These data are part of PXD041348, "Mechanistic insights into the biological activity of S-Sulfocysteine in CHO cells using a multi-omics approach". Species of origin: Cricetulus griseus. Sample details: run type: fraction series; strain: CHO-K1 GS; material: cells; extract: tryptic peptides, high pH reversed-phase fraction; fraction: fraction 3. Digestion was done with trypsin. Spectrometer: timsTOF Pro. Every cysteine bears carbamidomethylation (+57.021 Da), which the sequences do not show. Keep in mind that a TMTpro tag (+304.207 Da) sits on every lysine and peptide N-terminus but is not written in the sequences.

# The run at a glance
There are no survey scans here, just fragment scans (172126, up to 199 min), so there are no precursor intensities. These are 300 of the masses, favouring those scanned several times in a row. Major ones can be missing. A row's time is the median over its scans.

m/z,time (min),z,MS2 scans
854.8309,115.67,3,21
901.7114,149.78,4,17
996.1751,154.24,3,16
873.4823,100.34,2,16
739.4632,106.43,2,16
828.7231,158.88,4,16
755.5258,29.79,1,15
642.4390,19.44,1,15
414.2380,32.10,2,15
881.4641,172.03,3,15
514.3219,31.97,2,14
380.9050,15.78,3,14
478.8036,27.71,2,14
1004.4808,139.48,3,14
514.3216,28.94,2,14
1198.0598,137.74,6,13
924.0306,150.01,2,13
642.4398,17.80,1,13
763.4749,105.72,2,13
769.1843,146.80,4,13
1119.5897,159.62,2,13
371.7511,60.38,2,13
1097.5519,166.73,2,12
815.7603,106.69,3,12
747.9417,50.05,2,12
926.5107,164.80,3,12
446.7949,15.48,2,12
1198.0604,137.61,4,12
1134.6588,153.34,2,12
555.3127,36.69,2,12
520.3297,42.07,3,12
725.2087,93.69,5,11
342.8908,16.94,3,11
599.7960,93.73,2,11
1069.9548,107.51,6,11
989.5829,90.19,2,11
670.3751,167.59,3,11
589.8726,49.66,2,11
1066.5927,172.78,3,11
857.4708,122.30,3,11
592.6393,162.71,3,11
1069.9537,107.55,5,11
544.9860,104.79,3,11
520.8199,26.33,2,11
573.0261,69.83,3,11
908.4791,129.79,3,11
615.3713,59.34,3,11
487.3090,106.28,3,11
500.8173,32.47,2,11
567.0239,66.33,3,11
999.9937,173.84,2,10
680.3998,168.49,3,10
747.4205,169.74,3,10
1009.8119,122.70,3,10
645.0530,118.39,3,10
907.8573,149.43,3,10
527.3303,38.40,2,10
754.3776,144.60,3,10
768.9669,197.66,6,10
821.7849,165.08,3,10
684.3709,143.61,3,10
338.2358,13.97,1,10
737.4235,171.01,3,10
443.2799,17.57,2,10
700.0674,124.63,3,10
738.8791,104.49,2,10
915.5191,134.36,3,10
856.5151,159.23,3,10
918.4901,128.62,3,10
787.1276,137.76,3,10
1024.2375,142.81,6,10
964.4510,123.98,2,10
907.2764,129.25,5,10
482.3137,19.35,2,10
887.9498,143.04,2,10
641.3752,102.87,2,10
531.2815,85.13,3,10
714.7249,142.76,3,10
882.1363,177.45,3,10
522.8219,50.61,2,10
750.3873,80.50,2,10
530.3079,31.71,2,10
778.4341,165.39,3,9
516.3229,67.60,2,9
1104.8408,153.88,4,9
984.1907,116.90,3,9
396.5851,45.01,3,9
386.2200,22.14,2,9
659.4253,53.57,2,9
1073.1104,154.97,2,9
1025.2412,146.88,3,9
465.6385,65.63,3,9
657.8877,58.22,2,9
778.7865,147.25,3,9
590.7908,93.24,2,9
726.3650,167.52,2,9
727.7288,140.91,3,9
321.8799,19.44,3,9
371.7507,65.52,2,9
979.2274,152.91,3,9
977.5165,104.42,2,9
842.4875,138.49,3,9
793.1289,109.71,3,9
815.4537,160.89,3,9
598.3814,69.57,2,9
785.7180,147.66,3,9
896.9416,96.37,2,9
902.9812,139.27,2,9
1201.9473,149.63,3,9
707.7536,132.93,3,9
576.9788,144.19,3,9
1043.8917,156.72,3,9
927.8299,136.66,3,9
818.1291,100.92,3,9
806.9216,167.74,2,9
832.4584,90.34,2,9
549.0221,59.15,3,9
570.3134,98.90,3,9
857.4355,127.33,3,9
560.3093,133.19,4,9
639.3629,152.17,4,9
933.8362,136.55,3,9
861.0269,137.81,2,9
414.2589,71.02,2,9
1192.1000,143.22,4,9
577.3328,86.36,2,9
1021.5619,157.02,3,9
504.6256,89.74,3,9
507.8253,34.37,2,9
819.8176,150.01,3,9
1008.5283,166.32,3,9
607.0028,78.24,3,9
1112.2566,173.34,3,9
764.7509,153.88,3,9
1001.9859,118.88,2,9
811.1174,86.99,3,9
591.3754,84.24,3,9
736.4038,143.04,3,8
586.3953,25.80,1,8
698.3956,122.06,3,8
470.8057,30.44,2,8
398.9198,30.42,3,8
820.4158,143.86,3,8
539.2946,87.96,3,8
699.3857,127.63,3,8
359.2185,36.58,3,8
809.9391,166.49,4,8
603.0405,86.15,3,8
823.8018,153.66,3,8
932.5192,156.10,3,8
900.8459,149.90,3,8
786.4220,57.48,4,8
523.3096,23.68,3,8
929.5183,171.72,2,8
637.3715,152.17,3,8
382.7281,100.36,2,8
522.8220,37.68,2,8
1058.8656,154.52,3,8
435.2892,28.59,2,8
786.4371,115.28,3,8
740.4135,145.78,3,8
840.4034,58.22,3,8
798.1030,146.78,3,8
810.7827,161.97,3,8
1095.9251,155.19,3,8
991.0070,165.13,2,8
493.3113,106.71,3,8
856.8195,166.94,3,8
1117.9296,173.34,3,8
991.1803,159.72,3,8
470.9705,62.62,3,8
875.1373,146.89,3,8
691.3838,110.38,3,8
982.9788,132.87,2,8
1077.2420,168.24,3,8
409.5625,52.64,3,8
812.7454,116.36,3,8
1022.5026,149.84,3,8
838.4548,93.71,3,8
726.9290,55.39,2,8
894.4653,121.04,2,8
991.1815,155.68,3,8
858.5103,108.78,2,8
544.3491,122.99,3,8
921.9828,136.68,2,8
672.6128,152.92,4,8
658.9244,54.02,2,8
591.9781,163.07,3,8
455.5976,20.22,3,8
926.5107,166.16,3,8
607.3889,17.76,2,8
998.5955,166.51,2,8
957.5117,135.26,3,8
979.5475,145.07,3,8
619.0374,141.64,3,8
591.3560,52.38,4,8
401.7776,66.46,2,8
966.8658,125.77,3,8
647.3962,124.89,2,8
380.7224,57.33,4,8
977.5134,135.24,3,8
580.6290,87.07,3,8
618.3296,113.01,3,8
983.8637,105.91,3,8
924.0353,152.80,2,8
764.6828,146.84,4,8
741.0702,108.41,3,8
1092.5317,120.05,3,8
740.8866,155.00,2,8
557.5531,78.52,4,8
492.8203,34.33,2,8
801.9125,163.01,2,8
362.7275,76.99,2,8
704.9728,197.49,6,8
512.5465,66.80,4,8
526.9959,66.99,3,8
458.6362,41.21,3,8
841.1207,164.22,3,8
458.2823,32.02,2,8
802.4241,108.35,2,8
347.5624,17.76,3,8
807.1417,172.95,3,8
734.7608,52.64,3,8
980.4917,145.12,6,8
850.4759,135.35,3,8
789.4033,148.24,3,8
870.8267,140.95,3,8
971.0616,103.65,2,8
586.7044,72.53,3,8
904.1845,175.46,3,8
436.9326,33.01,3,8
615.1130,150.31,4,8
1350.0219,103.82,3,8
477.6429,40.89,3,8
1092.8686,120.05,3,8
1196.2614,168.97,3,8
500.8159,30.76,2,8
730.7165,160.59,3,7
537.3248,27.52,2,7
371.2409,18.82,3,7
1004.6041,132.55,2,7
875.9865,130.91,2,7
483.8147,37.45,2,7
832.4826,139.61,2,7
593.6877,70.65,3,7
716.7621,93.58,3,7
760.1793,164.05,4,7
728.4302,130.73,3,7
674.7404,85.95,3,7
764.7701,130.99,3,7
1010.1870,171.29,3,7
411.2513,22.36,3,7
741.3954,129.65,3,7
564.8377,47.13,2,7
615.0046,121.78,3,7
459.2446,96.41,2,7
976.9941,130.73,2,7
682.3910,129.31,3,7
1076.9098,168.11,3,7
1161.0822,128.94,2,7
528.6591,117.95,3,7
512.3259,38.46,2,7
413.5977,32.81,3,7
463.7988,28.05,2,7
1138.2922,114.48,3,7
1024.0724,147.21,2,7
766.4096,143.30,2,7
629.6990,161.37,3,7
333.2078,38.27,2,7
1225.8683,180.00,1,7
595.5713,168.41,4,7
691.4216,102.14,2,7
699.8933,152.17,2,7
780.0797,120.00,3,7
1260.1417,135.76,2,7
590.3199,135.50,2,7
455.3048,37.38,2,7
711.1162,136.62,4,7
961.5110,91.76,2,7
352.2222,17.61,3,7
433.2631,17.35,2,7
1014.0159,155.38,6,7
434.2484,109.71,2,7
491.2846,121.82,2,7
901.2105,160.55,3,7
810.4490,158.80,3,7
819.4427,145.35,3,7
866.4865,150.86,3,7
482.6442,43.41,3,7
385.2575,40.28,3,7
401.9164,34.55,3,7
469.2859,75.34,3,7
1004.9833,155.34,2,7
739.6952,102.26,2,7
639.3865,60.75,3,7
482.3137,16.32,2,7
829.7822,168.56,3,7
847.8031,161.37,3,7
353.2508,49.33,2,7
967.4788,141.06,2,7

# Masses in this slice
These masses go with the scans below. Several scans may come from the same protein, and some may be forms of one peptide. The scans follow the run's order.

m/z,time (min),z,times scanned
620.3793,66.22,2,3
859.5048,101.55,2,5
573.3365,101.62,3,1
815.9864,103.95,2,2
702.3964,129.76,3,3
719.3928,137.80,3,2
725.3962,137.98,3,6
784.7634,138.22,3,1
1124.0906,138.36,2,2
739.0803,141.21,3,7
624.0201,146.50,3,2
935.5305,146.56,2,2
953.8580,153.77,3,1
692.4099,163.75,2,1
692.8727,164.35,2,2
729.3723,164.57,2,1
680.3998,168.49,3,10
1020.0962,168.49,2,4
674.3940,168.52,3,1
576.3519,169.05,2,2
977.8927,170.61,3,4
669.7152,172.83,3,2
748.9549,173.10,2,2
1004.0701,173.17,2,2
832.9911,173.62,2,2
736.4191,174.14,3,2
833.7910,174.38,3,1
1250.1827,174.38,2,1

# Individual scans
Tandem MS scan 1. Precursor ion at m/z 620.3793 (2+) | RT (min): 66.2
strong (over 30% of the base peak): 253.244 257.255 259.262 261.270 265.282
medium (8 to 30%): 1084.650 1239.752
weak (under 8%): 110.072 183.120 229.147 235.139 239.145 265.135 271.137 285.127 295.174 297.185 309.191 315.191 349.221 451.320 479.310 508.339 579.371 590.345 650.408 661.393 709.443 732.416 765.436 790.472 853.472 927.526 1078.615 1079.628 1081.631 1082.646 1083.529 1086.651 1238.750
Peptide candidates:
* GLDAAGK [80%]
* something else [20%]
Source protein: ADP-ribosylation factor (Arf1, A0A8C2M4T3), if the peptide is right
Annotation: 451.320 y1, 508.339 y2, 579.371 y3, 590.345 b3, 650.408 y4, 661.393 b4, 732.416 b5, 765.436 y5, 1239.752 prec

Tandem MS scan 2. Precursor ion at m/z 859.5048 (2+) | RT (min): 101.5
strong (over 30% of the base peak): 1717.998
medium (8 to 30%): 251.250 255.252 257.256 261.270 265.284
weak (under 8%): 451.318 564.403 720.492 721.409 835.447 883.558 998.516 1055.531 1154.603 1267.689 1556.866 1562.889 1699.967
Peptide candidates:
* SLSENYGVLK [90%]
Source protein: Peroxiredoxin-2 (PRDX2, Q8K3U7)
Annotation: 451.318 y1, 564.403 y2, 720.492 y4, 721.409 b4, 835.447 b5, 883.558 y5, 998.516 b6, 1055.531 b7, 1154.603 b8, 1267.689 b9, 1717.998 prec

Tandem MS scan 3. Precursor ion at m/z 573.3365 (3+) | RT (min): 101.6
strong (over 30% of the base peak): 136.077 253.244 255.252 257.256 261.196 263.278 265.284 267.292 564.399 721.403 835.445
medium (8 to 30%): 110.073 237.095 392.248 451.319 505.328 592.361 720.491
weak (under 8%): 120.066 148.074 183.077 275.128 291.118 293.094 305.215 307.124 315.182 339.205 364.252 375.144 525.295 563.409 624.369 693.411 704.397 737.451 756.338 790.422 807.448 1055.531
The same neutral mass as scan 2, in a different charge state and at about the same time. Shared peaks include scan 2's b4, b5, b7, y1, y2 and y4.
Peptide candidates:
* SLSENYGVLK [99%]
Source protein: Peroxiredoxin-2 (PRDX2, Q8K3U7)
Annotation: 136.077 Imm-Y, 305.215 cleaved tag, 364.252 a1, 392.248 b1, 451.319 y1, 505.328 b2, 564.399 y2, 592.361 b3, 693.411 a4, 720.491 y4, 721.403 b4, 807.448 a5, 835.445 b5, 1055.531 b7

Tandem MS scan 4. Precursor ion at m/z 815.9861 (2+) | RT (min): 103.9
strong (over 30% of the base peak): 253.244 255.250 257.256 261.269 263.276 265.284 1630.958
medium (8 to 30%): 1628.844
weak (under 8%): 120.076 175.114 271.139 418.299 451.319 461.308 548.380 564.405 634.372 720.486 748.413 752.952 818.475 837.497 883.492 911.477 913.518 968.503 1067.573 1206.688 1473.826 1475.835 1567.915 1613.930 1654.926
Against scan 3, this peptide measures about 87.03 Da lighter. Shared peaks include that scan's y1, y2 and y4. Shifted by that mass: that scan's b2 to 418.299 (b1 here), b4 to 634.372 (b3 here), b5 to 748.413 (b4 here), b7 to 968.503 (b6 here).
Peptide candidates:
* LSENYGVLK [90%]
Source protein: Peroxiredoxin-2 (PRDX2, Q8K3U7)
Annotation: 418.299 b1, 451.319 y1, 564.405 y2, 634.372 b3, 720.486 y4, 748.413 b4, 911.477 b5, 968.503 b6, 1067.573 b7, 1630.958 prec

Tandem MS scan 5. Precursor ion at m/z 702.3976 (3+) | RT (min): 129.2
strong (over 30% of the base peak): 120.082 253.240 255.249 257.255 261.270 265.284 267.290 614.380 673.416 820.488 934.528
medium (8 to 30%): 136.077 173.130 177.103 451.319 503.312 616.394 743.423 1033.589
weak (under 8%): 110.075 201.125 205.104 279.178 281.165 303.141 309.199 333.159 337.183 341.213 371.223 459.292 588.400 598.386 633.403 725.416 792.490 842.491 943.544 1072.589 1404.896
Peptide candidates:
* PTIGFNVETVEYK [99%]
Source protein: ADP-ribosylation factor (Arf1, A0A8C2M4T3)
Annotation: 120.082 Imm-F, 136.077 Imm-Y, 451.319 y1, 503.312 b2, 588.400 a3, 598.386 b3-H2O, 614.380 y2, 616.394 b3, 673.416 b4, 725.416 y3-H2O, 743.423 y3, 792.490 a5, 820.488 b5, 842.491 y4, 934.528 b6, 943.544 y5, 1033.589 b7, 1072.589 y6

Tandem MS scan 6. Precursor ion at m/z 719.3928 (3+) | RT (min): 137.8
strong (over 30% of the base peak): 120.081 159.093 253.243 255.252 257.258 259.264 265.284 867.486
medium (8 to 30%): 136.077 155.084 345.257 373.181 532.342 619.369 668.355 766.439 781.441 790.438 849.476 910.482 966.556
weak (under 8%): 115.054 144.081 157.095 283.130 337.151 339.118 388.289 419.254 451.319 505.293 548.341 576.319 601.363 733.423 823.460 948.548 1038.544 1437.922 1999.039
Peptide candidates:
* NISFTVWDVGGQD[-18.0106]K [90%]
Source protein: ADP-ribosylation factor (Arf1, A0A8C2M4T3)
Annotation: 120.081 Imm-F, 159.093 Imm-W, 419.254 b1, 451.319 y1, 532.342 b2, 548.341 y2, 601.363 b3-H2O, 619.369 b3, 733.423 y4, 766.439 b4, 790.438 y5, 849.476 b5-H2O, 867.486 b5, 948.548 b6-H2O, 966.556 b6

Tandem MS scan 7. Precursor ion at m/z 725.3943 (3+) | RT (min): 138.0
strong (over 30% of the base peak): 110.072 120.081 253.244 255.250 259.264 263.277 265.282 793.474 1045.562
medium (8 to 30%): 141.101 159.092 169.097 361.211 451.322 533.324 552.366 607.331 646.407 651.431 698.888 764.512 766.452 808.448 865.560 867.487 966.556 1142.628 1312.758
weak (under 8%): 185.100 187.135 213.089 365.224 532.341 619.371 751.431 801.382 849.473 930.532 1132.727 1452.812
Relative to scan 6, the neutral mass is about 18.00 Da heavier. Recurring here: scan 6's b2, b3, b4, b5, b6 and y1. Shifted by that mass: that scan's y4 to 751.431, y5 to 808.448.
Peptide candidates:
* NISFTVWDVGGQDK [90%]
Source protein: ADP-ribosylation factor (Arf1, A0A8C2M4T3)
Annotation: 120.081 Imm-F, 159.092 Imm-W, 451.322 y1, 532.341 b2, 619.371 b3, 751.431 y4, 766.452 b4, 808.448 y5, 849.473 b5-H2O, 867.487 b5, 966.556 b6

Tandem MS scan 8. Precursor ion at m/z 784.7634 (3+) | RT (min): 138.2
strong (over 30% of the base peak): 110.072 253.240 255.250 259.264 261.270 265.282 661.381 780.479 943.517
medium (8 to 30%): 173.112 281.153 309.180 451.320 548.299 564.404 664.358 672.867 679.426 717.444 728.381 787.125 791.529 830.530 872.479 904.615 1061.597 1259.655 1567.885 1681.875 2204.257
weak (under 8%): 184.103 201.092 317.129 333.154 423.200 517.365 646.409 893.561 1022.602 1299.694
Peptide candidates:
* QDLPNAMNAAEITDKL [99%]
Source protein: ADP-ribosylation factor (Arf1, A0A8C2M4T3)
Annotation: 317.129 NAM internal, 548.299 b2, 564.404 y2, 661.381 b3, 679.426 y3, 780.479 y4, 872.479 b5, 893.561 y5, 943.517 b6, 1022.602 y6

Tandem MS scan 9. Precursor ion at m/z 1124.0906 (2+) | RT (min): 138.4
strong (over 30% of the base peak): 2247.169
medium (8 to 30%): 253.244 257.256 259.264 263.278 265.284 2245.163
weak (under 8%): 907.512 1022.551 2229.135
Peptide candidates:
* NICFTVWDVGGQDK [60%]
* something else [40%]
Source protein: a variant or close relative of ADP-ribosylation factor (Arf1, A0A8C2M4T3), if the peptide is right
Annotation: 907.512 y6, 1022.551 y7, 2247.169 prec

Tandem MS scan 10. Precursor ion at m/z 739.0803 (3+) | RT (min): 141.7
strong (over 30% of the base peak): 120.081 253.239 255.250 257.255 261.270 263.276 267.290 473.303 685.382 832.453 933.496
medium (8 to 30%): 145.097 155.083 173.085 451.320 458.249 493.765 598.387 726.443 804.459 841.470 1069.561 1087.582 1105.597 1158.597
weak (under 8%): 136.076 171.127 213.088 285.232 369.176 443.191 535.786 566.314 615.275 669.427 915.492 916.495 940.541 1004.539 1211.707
Peptide candidates:
* PAPDFTATAVVDGAFK [99%]
Source protein: Peroxiredoxin-2 (PRDX2, Q8K3U7)
Annotation: 120.081 Imm-F, 213.088 PD internal, 451.320 y1, 473.303 b2, 598.387 y2, 669.427 y3, 685.382 b4, 726.443 y4, 804.459 a5, 832.453 b5, 841.470 y5, 915.492 b6-H2O, 933.496 b6, 940.541 y6, 1004.539 b7, 1087.582 b8-H2O, 1105.597 b8, 1158.597 b9-H2O, 1211.707 y9

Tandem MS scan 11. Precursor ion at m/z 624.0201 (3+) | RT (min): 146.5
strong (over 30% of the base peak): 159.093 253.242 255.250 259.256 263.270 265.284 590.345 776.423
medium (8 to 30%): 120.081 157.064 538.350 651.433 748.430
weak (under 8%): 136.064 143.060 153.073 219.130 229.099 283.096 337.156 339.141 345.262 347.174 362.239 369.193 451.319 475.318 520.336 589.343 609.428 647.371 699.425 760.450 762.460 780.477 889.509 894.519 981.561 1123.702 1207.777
Peptide candidates:
* GLDWLSNELSK [99%]
Source protein: a variant or close relative of ADP-ribosylation factor (Arf1, A0A8C2M4T3)
Annotation: 159.093 Imm-W, 362.239 b1, 451.319 y1, 475.318 b2, 520.336 y2-H2O, 538.350 y2, 590.345 b3, 651.433 y3, 748.430 a4, 762.460 y4-H2O, 776.423 b4, 780.477 y4, 889.509 b5, 894.519 y5

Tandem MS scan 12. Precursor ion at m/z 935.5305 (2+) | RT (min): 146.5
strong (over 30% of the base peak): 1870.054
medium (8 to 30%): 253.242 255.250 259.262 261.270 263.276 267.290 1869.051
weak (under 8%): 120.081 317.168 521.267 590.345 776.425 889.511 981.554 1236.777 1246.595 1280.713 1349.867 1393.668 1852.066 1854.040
Same neutral mass as scan 11, at another charge and at about the same time. The peaks in common include that scan's b3, b4 and b5.
Peptide candidates:
* GLDWLSNELSK [80%]
* something else [20%]
Source protein: a variant or close relative of ADP-ribosylation factor (Arf1, A0A8C2M4T3), if the peptide is right
Annotation: 590.345 b3, 776.425 b4, 889.511 b5, 981.554 y6, 1280.713 y8, 1870.054 prec

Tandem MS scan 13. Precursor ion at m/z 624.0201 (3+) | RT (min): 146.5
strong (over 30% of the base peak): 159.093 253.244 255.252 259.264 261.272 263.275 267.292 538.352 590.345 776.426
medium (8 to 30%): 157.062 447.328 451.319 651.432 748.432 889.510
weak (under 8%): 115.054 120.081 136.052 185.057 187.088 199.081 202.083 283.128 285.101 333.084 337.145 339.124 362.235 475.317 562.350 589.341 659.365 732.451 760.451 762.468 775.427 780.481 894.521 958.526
Same precursor as scan 11 and at about the same time. The peaks in common include scan 11's b3, b4, b5, y1, y2, y3, y4 and y5.
Peptide candidates:
* GLDWLSNELSK [99%]
Source protein: a variant or close relative of ADP-ribosylation factor (Arf1, A0A8C2M4T3)
Annotation: 159.093 Imm-W, 362.235 b1, 447.328 a2, 451.319 y1, 475.317 b2, 538.352 y2, 562.350 a3, 590.345 b3, 651.432 y3, 748.432 a4, 762.468 y4-H2O, 776.426 b4, 780.481 y4, 889.510 b5, 894.521 y5, 958.526 b6-H2O

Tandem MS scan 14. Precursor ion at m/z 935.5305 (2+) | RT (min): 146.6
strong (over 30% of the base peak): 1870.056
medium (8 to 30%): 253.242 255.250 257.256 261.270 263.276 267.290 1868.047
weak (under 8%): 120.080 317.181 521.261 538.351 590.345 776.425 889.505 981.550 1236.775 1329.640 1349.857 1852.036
Same neutral mass as scan 11, at another charge and at about the same time. The peaks in common include that scan's b3, b4, b5 and y2.
Peptide candidates:
* GLDWLSNELSK [90%]
Source protein: a variant or close relative of ADP-ribosylation factor (Arf1, A0A8C2M4T3)
Annotation: 538.351 y2, 590.345 b3, 776.425 b4, 889.505 b5, 981.550 y6, 1870.056 prec

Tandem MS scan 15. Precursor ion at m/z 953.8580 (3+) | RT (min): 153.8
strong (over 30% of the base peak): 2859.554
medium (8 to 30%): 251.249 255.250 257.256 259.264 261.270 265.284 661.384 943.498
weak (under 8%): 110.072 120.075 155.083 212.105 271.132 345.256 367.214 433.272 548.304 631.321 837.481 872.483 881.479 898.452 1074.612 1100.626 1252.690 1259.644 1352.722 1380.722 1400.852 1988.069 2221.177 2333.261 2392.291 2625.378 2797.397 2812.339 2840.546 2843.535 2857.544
Compared with scan 8, the neutral mass is about 507.28 Da heavier. Recurring here: scan 8's b2, b3, b5 and b6. Shifted by that mass: scan 8's y5 to 1400.852 (y10 here).
Peptide candidates:
* QDLPNAMNAAEITDKLGLHSL [90%]
Source protein: ADP-ribosylation factor (Arf1, A0A8C2M4T3)
Annotation: 110.072 Imm-H, 433.272 b1, 548.304 b2, 661.384 b3, 872.483 b5, 943.498 b6, 1252.690 b18++, 1259.644 b9, 1400.852 y10, 1988.069 y16, 2221.177 b15, 2859.554 prec

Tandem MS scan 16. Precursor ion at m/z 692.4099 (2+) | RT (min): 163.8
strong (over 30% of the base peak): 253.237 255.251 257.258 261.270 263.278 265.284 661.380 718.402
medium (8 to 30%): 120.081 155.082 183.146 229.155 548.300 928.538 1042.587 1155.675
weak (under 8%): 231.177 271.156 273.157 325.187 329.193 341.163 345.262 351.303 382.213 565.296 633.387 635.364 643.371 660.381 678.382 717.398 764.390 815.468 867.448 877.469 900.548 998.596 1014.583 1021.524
Peptide candidates:
* EGGLGPLNIPL [99%]
Source protein: Peroxiredoxin-2 (PRDX2, Q8K3U7)
Annotation: 229.155 y2, 325.187 PLN internal, 548.300 b3, 633.387 a4, 643.371 b4-H2O, 661.380 b4, 718.402 b5, 815.468 b6, 900.548 a7, 928.538 b7, 1042.587 b8, 1155.675 b9

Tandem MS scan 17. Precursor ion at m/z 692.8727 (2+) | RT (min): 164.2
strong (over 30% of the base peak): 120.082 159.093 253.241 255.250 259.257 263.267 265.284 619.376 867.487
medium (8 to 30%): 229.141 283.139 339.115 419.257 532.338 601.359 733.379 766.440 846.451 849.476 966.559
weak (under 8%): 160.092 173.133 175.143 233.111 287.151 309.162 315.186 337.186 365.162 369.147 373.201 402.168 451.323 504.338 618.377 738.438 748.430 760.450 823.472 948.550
Compared with scan 7, this peptide measures about 789.43 Da lighter. The peaks in common include that scan's b2, b3, b4, b5 and b6.
Peptide candidates:
* NISFTVWDV [99%]
Source protein: ADP-ribosylation factor (Arf1, A0A8C2M4T3)
Annotation: 120.082 Imm-F, 159.093 Imm-W, 233.111 y2, 419.257 b1, 504.338 a2, 532.338 b2, 601.359 b3-H2O, 619.376 b3, 748.430 b4-H2O, 766.440 b4, 849.476 b5-H2O, 867.487 b5, 948.550 b6-H2O, 966.559 b6

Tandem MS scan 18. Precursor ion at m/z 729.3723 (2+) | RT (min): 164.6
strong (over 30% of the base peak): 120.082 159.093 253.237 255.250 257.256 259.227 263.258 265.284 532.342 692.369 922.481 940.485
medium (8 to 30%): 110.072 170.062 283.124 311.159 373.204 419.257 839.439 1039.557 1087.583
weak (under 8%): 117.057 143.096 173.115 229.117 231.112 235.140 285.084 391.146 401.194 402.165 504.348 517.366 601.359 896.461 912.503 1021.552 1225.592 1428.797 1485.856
Peptide candidates:
* NICFTVWDV [99%]
Source protein: a variant or close relative of ADP-ribosylation factor (Arf1, A0A8C2M4T3)
Annotation: 120.082 Imm-F, 159.093 Imm-W, 419.257 b1, 504.348 a2, 532.342 b2, 692.369 b3, 839.439 b4, 922.481 b5-H2O, 940.485 b5, 1021.552 b6-H2O, 1039.557 b6

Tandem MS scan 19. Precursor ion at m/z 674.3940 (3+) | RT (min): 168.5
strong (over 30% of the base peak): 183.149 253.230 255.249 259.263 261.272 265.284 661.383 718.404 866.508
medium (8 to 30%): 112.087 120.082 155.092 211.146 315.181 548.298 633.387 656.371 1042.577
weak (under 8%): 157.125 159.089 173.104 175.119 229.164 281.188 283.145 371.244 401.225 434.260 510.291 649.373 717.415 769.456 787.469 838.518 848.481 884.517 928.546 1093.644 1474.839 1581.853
Peptide candidates: unassigned

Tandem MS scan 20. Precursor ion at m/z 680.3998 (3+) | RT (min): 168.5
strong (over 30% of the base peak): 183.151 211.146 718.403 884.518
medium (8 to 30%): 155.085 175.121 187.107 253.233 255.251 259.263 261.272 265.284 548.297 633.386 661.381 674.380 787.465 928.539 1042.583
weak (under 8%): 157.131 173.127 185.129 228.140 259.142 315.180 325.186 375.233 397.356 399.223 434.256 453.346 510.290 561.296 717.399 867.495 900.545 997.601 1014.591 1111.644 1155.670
Compared with scan 16, this peptide measures about 655.37 Da heavier. Recurring here: that scan's b3, b4, b5, b7, b8 and b9. Moved by the same mass: scan 16's y2 to 884.518 (y8 here).
Peptide candidates:
* EGGLGPLNIPLLADVTR [99%]
Source protein: Peroxiredoxin-2 (PRDX2, Q8K3U7)
Annotation: 175.121 y1, 185.129 LA internal, 259.142 y2-NH3, 325.186 PLN internal, 375.233 y3, 399.223 LADV internal, 434.256 b1, 510.290 PLLAD internal, 548.297 b3, 561.296 y5, 633.386 a4, 661.381 b4, 674.380 y6, 718.403 b5, 787.465 y7, 867.495 y8-NH3, 884.518 y8, 900.545 a7, 928.539 b7, 997.601 y9, 1014.591 a8, 1042.583 b8, 1111.644 y10, 1155.670 b9

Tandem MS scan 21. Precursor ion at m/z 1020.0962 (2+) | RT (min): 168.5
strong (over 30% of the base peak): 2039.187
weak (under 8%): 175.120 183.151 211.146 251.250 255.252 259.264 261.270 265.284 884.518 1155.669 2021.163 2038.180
Same neutral mass as scan 20, in a different charge state and at about the same time. The peaks in common include scan 20's b9, y1 and y8.
Peptide candidates:
* EGGLGPLNIPLLADVTR [60%]
* something else [40%]
Source protein: Peroxiredoxin-2 (PRDX2, Q8K3U7), if the peptide is right
Annotation: 175.120 y1, 884.518 y8, 1155.669 b9, 2039.187 prec

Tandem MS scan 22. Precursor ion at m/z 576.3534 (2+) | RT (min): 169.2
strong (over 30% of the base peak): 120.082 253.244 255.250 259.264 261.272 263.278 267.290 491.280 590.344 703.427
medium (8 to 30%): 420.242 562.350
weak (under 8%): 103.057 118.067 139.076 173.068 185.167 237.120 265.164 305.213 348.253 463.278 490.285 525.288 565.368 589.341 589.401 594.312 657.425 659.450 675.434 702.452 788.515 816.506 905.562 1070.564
Peptide candidates:
* DAVLLVFA [95%]
Source protein: ADP-ribosylation factor (Arf1, A0A8C2M4T3)
Annotation: 120.082 Imm-F, 237.120 y2, 305.213 cleaved tag, 420.242 b1, 463.278 a2, 491.280 b2, 562.350 y5, 590.344 b3, 675.434 a4, 703.427 b4, 788.515 a5, 816.506 b5

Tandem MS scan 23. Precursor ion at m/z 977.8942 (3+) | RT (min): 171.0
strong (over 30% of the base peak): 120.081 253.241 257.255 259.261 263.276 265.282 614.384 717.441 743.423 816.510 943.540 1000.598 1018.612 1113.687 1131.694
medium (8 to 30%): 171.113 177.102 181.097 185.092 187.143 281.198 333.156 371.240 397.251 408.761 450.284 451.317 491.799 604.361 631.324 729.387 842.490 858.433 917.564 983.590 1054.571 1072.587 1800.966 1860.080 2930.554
Compared with scan 5, the neutral mass is about 826.49 Da heavier. Recurring here: that scan's y1, y2, y3, y4, y5 and y6. Moved by the same mass: that scan's b7 to 1860.080 (b15 here).
Peptide candidates:
* LGEIVTTIPTIGFNVETVEYK [99%]
Source protein: ADP-ribosylation factor (Arf1, A0A8C2M4T3)
Annotation: 120.081 Imm-F, 171.113 IG internal, 451.317 y1, 604.361 b3, 614.384 y2, 717.441 b4, 743.423 y3, 816.510 b5, 842.490 y4, 917.564 b6, 943.540 y5, 1000.598 b7-H2O, 1018.612 b7, 1054.571 y6-H2O, 1072.587 y6, 1113.687 b8-H2O, 1131.694 b8, 1800.966 y13, 1860.080 b15

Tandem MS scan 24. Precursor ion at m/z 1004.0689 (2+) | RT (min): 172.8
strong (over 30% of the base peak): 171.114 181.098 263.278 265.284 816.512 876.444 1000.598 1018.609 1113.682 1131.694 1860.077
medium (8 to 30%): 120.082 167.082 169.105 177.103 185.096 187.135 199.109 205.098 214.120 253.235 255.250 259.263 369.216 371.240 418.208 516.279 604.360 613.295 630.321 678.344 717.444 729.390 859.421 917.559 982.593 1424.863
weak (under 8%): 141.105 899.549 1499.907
Relative to scan 23, the neutral mass is about 924.54 Da lighter. Shared peaks include scan 23's b3, b4, b5, b6, b7, b8 and b15. Shifted by that mass: scan 23's y13 to 876.444 (y8 here).
Peptide candidates:
* LGEIVTTIPTIGFNVE [99%]
Source protein: ADP-ribosylation factor (Arf1, A0A8C2M4T3)
Annotation: 120.082 Imm-F, 171.114 IG internal, 177.103 GF-CO internal, 181.098 PT-H2O internal, 199.109 PT internal, 205.098 GF internal, 214.120 NV internal, 418.208 GFNV internal, 516.279 PTIGF internal, 604.360 b3, 630.321 PTIGFN internal, 678.344 y6, 717.444 b4, 816.512 b5, 859.421 y8-NH3, 876.444 y8, 899.549 b6-H2O, 917.559 b6, 1000.598 b7-H2O, 1018.609 b7, 1113.682 b8-H2O, 1131.694 b8, 1424.863 b11-H2O, 1499.907 b12, 1860.077 b15

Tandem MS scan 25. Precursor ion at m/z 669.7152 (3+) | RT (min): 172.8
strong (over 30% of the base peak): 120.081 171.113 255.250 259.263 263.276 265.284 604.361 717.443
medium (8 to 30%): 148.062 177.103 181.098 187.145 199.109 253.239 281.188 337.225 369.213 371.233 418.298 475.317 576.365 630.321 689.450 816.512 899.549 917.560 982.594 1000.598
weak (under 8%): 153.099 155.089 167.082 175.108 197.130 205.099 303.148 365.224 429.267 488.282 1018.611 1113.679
Same neutral mass as scan 24, in a different charge state and at about the same time. The peaks in common include that scan's b3, b4, b5, b6 and b7.
Peptide candidates:
* LGEIVTTIPTIGFNVE [99%]
Source protein: ADP-ribosylation factor (Arf1, A0A8C2M4T3)
Annotation: 120.081 Imm-F, 148.062 y1, 171.113 IG internal, 181.098 PT-H2O internal, 199.109 PT internal, 369.213 PTIG internal, 418.298 b1, 475.317 b2, 576.365 a3, 604.361 b3, 630.321 PTIGFN internal, 689.450 a4, 717.443 b4, 816.512 b5, 899.549 b6-H2O, 917.560 b6, 1000.598 b7-H2O, 1018.611 b7, 1113.679 b8-H2O

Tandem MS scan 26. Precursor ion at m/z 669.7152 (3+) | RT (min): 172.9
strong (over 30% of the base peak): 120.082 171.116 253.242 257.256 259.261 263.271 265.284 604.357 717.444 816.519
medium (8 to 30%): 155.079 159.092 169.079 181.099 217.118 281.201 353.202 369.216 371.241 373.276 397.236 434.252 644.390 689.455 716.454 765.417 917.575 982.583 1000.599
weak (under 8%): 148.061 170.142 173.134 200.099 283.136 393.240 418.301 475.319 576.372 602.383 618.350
Same precursor as scan 25 and at about the same time. The peaks in common include that scan's b1, b2, b3, b4, b5, b6 and y1.
Peptide candidates:
* LGEIVTTIPTIGFNVE [80%]
* something else [20%]
Source protein: ADP-ribosylation factor (Arf1, A0A8C2M4T3), if the peptide is right
Annotation: 120.082 Imm-F, 148.061 y1, 369.216 PTIG internal, 418.301 b1, 475.319 b2, 576.372 a3, 604.357 b3, 689.455 a4, 717.444 b4, 816.519 b5, 917.575 b6, 1000.599 b7-H2O

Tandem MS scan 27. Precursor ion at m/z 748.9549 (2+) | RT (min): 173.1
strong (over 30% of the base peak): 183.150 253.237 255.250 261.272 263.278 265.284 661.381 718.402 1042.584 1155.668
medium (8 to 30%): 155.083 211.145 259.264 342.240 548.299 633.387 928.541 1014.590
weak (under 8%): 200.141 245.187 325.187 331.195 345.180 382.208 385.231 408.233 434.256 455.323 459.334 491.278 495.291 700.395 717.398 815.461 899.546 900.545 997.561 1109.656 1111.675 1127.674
Relative to scan 16, this peptide measures about 113.09 Da heavier. Shared peaks include scan 16's b3, b4, b5, b6, b7, b8 and b9. Moved by the same mass: that scan's y2 to 342.240 (y3 here).
Peptide candidates:
* EGGLGPLNIPLL [99%]
Source protein: Peroxiredoxin-2 (PRDX2, Q8K3U7)
Annotation: 155.083 GP internal, 183.150 PL-CO internal, 211.145 PL internal, 245.187 y2, 325.187 PLN internal, 342.240 y3, 382.208 GPLN internal, 434.256 b1, 455.323 y4, 491.278 b2, 548.299 b3, 633.387 a4, 661.381 b4, 700.395 b5-H2O, 718.402 b5, 815.461 b6, 900.545 a7, 928.541 b7, 1014.590 a8, 1042.584 b8, 1127.674 a9, 1155.668 b9

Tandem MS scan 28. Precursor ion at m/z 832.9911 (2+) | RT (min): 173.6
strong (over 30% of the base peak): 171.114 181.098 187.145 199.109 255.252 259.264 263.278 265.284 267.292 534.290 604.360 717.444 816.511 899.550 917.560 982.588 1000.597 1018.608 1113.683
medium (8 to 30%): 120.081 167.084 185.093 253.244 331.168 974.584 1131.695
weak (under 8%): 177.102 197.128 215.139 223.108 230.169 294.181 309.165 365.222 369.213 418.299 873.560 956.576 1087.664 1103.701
Against scan 24, this peptide measures about 342.16 Da lighter. Shared peaks include scan 24's b3, b4, b5, b6, b7 and b8. Moved by the same mass: that scan's y8 to 534.290 (y5 here).
Peptide candidates:
* LGEIVTTIPTIGF [99%]
Source protein: ADP-ribosylation factor (Arf1, A0A8C2M4T3)
Annotation: 120.081 Imm-F, 171.114 IG internal, 181.098 PT-H2O internal, 187.145 TI-CO internal, 197.128 TI-H2O internal, 199.109 PT internal, 215.139 TI internal, 223.108 y2, 369.213 PTIG internal, 418.299 b1, 534.290 y5, 604.360 b3, 717.444 b4, 816.511 b5, 899.550 b6-H2O, 917.560 b6, 1000.597 b7-H2O, 1018.608 b7, 1103.701 a8, 1113.683 b8-H2O, 1131.695 b8

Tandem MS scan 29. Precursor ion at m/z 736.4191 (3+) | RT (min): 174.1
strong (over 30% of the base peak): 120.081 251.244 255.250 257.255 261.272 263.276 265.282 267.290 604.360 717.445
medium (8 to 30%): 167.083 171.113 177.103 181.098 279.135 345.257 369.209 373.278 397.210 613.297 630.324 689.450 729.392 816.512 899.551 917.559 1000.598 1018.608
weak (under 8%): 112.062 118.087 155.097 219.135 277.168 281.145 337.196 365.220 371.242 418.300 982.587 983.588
Relative to scan 25, the neutral mass is about 200.11 Da heavier. Recurring here: that scan's b1, b3, b4, b5, b6 and b7.
Peptide candidates:
* LGEIVTTIPTIGFNVETV [90%]
Source protein: ADP-ribosylation factor (Arf1, A0A8C2M4T3)
Annotation: 118.087 y1, 120.081 Imm-F, 219.135 y2, 418.300 b1, 604.360 b3, 630.324 PTIGFN internal, 689.450 a4, 717.445 b4, 816.512 b5, 899.551 b6-H2O, 917.559 b6, 1000.598 b7-H2O, 1018.608 b7

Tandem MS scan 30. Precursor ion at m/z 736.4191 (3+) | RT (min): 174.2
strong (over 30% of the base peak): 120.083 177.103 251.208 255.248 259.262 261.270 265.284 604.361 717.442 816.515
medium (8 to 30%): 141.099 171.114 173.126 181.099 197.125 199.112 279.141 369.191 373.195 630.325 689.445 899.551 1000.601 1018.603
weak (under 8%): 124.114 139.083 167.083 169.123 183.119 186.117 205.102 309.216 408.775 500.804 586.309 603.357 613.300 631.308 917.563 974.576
The same precursor as scan 29 and at about the same time. The peaks in common include that scan's b3, b4, b5, b6 and b7.
Peptide candidates:
* LGEIVTTIPTIGFNVETV [85%]
* something else [15%]
Source protein: ADP-ribosylation factor (Arf1, A0A8C2M4T3)
Annotation: 120.083 Imm-F, 604.361 b3, 630.325 PTIGFN internal, 689.445 a4, 717.442 b4, 816.515 b5, 899.551 b6-H2O, 917.563 b6, 1000.601 b7-H2O, 1018.603 b7

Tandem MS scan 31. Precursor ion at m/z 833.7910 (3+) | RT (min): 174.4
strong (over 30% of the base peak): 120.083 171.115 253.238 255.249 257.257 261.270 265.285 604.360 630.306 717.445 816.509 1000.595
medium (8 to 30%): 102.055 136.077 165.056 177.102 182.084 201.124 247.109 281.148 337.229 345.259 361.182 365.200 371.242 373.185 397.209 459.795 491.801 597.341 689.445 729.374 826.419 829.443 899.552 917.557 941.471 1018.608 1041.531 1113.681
Relative to scan 29, the neutral mass is about 292.12 Da heavier. Recurring here: that scan's b3, b4, b5, b6 and b7.
Peptide candidates:
* LGEIVTTIPTIGFNVETVEY [90%]
Source protein: ADP-ribosylation factor (Arf1, A0A8C2M4T3)
Annotation: 102.055 Imm-E, 120.083 Imm-F, 136.077 Imm-Y, 182.084 y1, 604.360 b3, 689.445 a4, 717.445 b4, 816.509 b5, 899.552 b6-H2O, 917.557 b6, 1000.595 b7-H2O, 1018.608 b7, 1113.681 b8-H2O

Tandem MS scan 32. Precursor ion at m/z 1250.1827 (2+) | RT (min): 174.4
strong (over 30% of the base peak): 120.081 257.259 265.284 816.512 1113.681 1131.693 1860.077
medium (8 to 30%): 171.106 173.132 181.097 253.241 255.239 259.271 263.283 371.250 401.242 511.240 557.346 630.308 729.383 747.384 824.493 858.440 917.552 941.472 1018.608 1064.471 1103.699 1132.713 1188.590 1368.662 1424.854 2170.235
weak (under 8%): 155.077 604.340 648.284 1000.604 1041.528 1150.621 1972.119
Same neutral mass as scan 31, in a different charge state and at about the same time. The peaks in common include scan 31's b5, b6 and b7.
Peptide candidates:
* LGEIVTTIPTIGFNVETVEY [90%]
Source protein: ADP-ribosylation factor (Arf1, A0A8C2M4T3)
Annotation: 120.081 Imm-F, 511.240 y4, 816.512 b5, 917.552 b6, 1000.604 b7-H2O, 1018.608 b7, 1103.699 a8, 1113.681 b8-H2O, 1131.693 b8, 1368.662 y12, 1424.854 b11-H2O, 1860.077 b15

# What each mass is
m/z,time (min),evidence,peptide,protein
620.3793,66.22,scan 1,GLDAAGK (uncertain),"Arf1, if the peptide is right"
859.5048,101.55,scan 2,SLSENYGVLK,PRDX2
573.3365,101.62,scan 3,SLSENYGVLK,PRDX2
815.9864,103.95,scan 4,LSENYGVLK,PRDX2
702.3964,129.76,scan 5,PTIGFNVETVEYK,Arf1
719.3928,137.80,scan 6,NISFTVWDVGGQD[-18.0106]K,Arf1
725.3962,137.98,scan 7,NISFTVWDVGGQDK,Arf1
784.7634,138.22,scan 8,QDLPNAMNAAEITDKL,Arf1
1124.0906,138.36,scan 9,NICFTVWDVGGQDK (uncertain),"a variant or close relative of Arf1, if the peptide is right"
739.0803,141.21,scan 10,PAPDFTATAVVDGAFK,PRDX2
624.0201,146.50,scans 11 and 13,GLDWLSNELSK,a variant or close relative of Arf1
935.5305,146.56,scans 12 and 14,GLDWLSNELSK,a variant or close relative of Arf1
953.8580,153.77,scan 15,QDLPNAMNAAEITDKLGLHSL,Arf1
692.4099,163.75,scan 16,EGGLGPLNIPL,PRDX2
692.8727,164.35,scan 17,NISFTVWDV,Arf1
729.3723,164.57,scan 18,NICFTVWDV,a variant or close relative of Arf1
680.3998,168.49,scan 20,EGGLGPLNIPLLADVTR,PRDX2
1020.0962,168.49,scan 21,EGGLGPLNIPLLADVTR (uncertain),"PRDX2, if the peptide is right"
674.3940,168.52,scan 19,no label,-
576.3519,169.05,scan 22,DAVLLVFA,Arf1
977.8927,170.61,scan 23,LGEIVTTIPTIGFNVETVEYK,Arf1
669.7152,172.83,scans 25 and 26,LGEIVTTIPTIGFNVE,Arf1
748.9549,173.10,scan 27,EGGLGPLNIPLL,PRDX2
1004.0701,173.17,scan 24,LGEIVTTIPTIGFNVE,Arf1
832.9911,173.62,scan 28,LGEIVTTIPTIGF,Arf1
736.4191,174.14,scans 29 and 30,LGEIVTTIPTIGFNVETV,Arf1
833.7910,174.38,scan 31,LGEIVTTIPTIGFNVETVEY,Arf1
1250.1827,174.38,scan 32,LGEIVTTIPTIGFNVETVEY,Arf1

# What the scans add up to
- Scans 2, 3, 4, 10, 16, 20 and 27: 6 peptides of Peroxiredoxin-2 (PRDX2, Q8K3U7). These scans cover residues 11-26 and 93-119 of its 198 residues. Scan 21 may belong here too.
- Scans 5, 6, 7, 8, 11, 13, 14, 15, 17, 18, 22, 23, 24, 25, 28, 29, 30, 31 and 32: 13 peptides of ADP-ribosylation factor (Arf1, A0A8C2M4T3) or of its close relatives. Scans 1, 9, 12 and 26 may belong here too.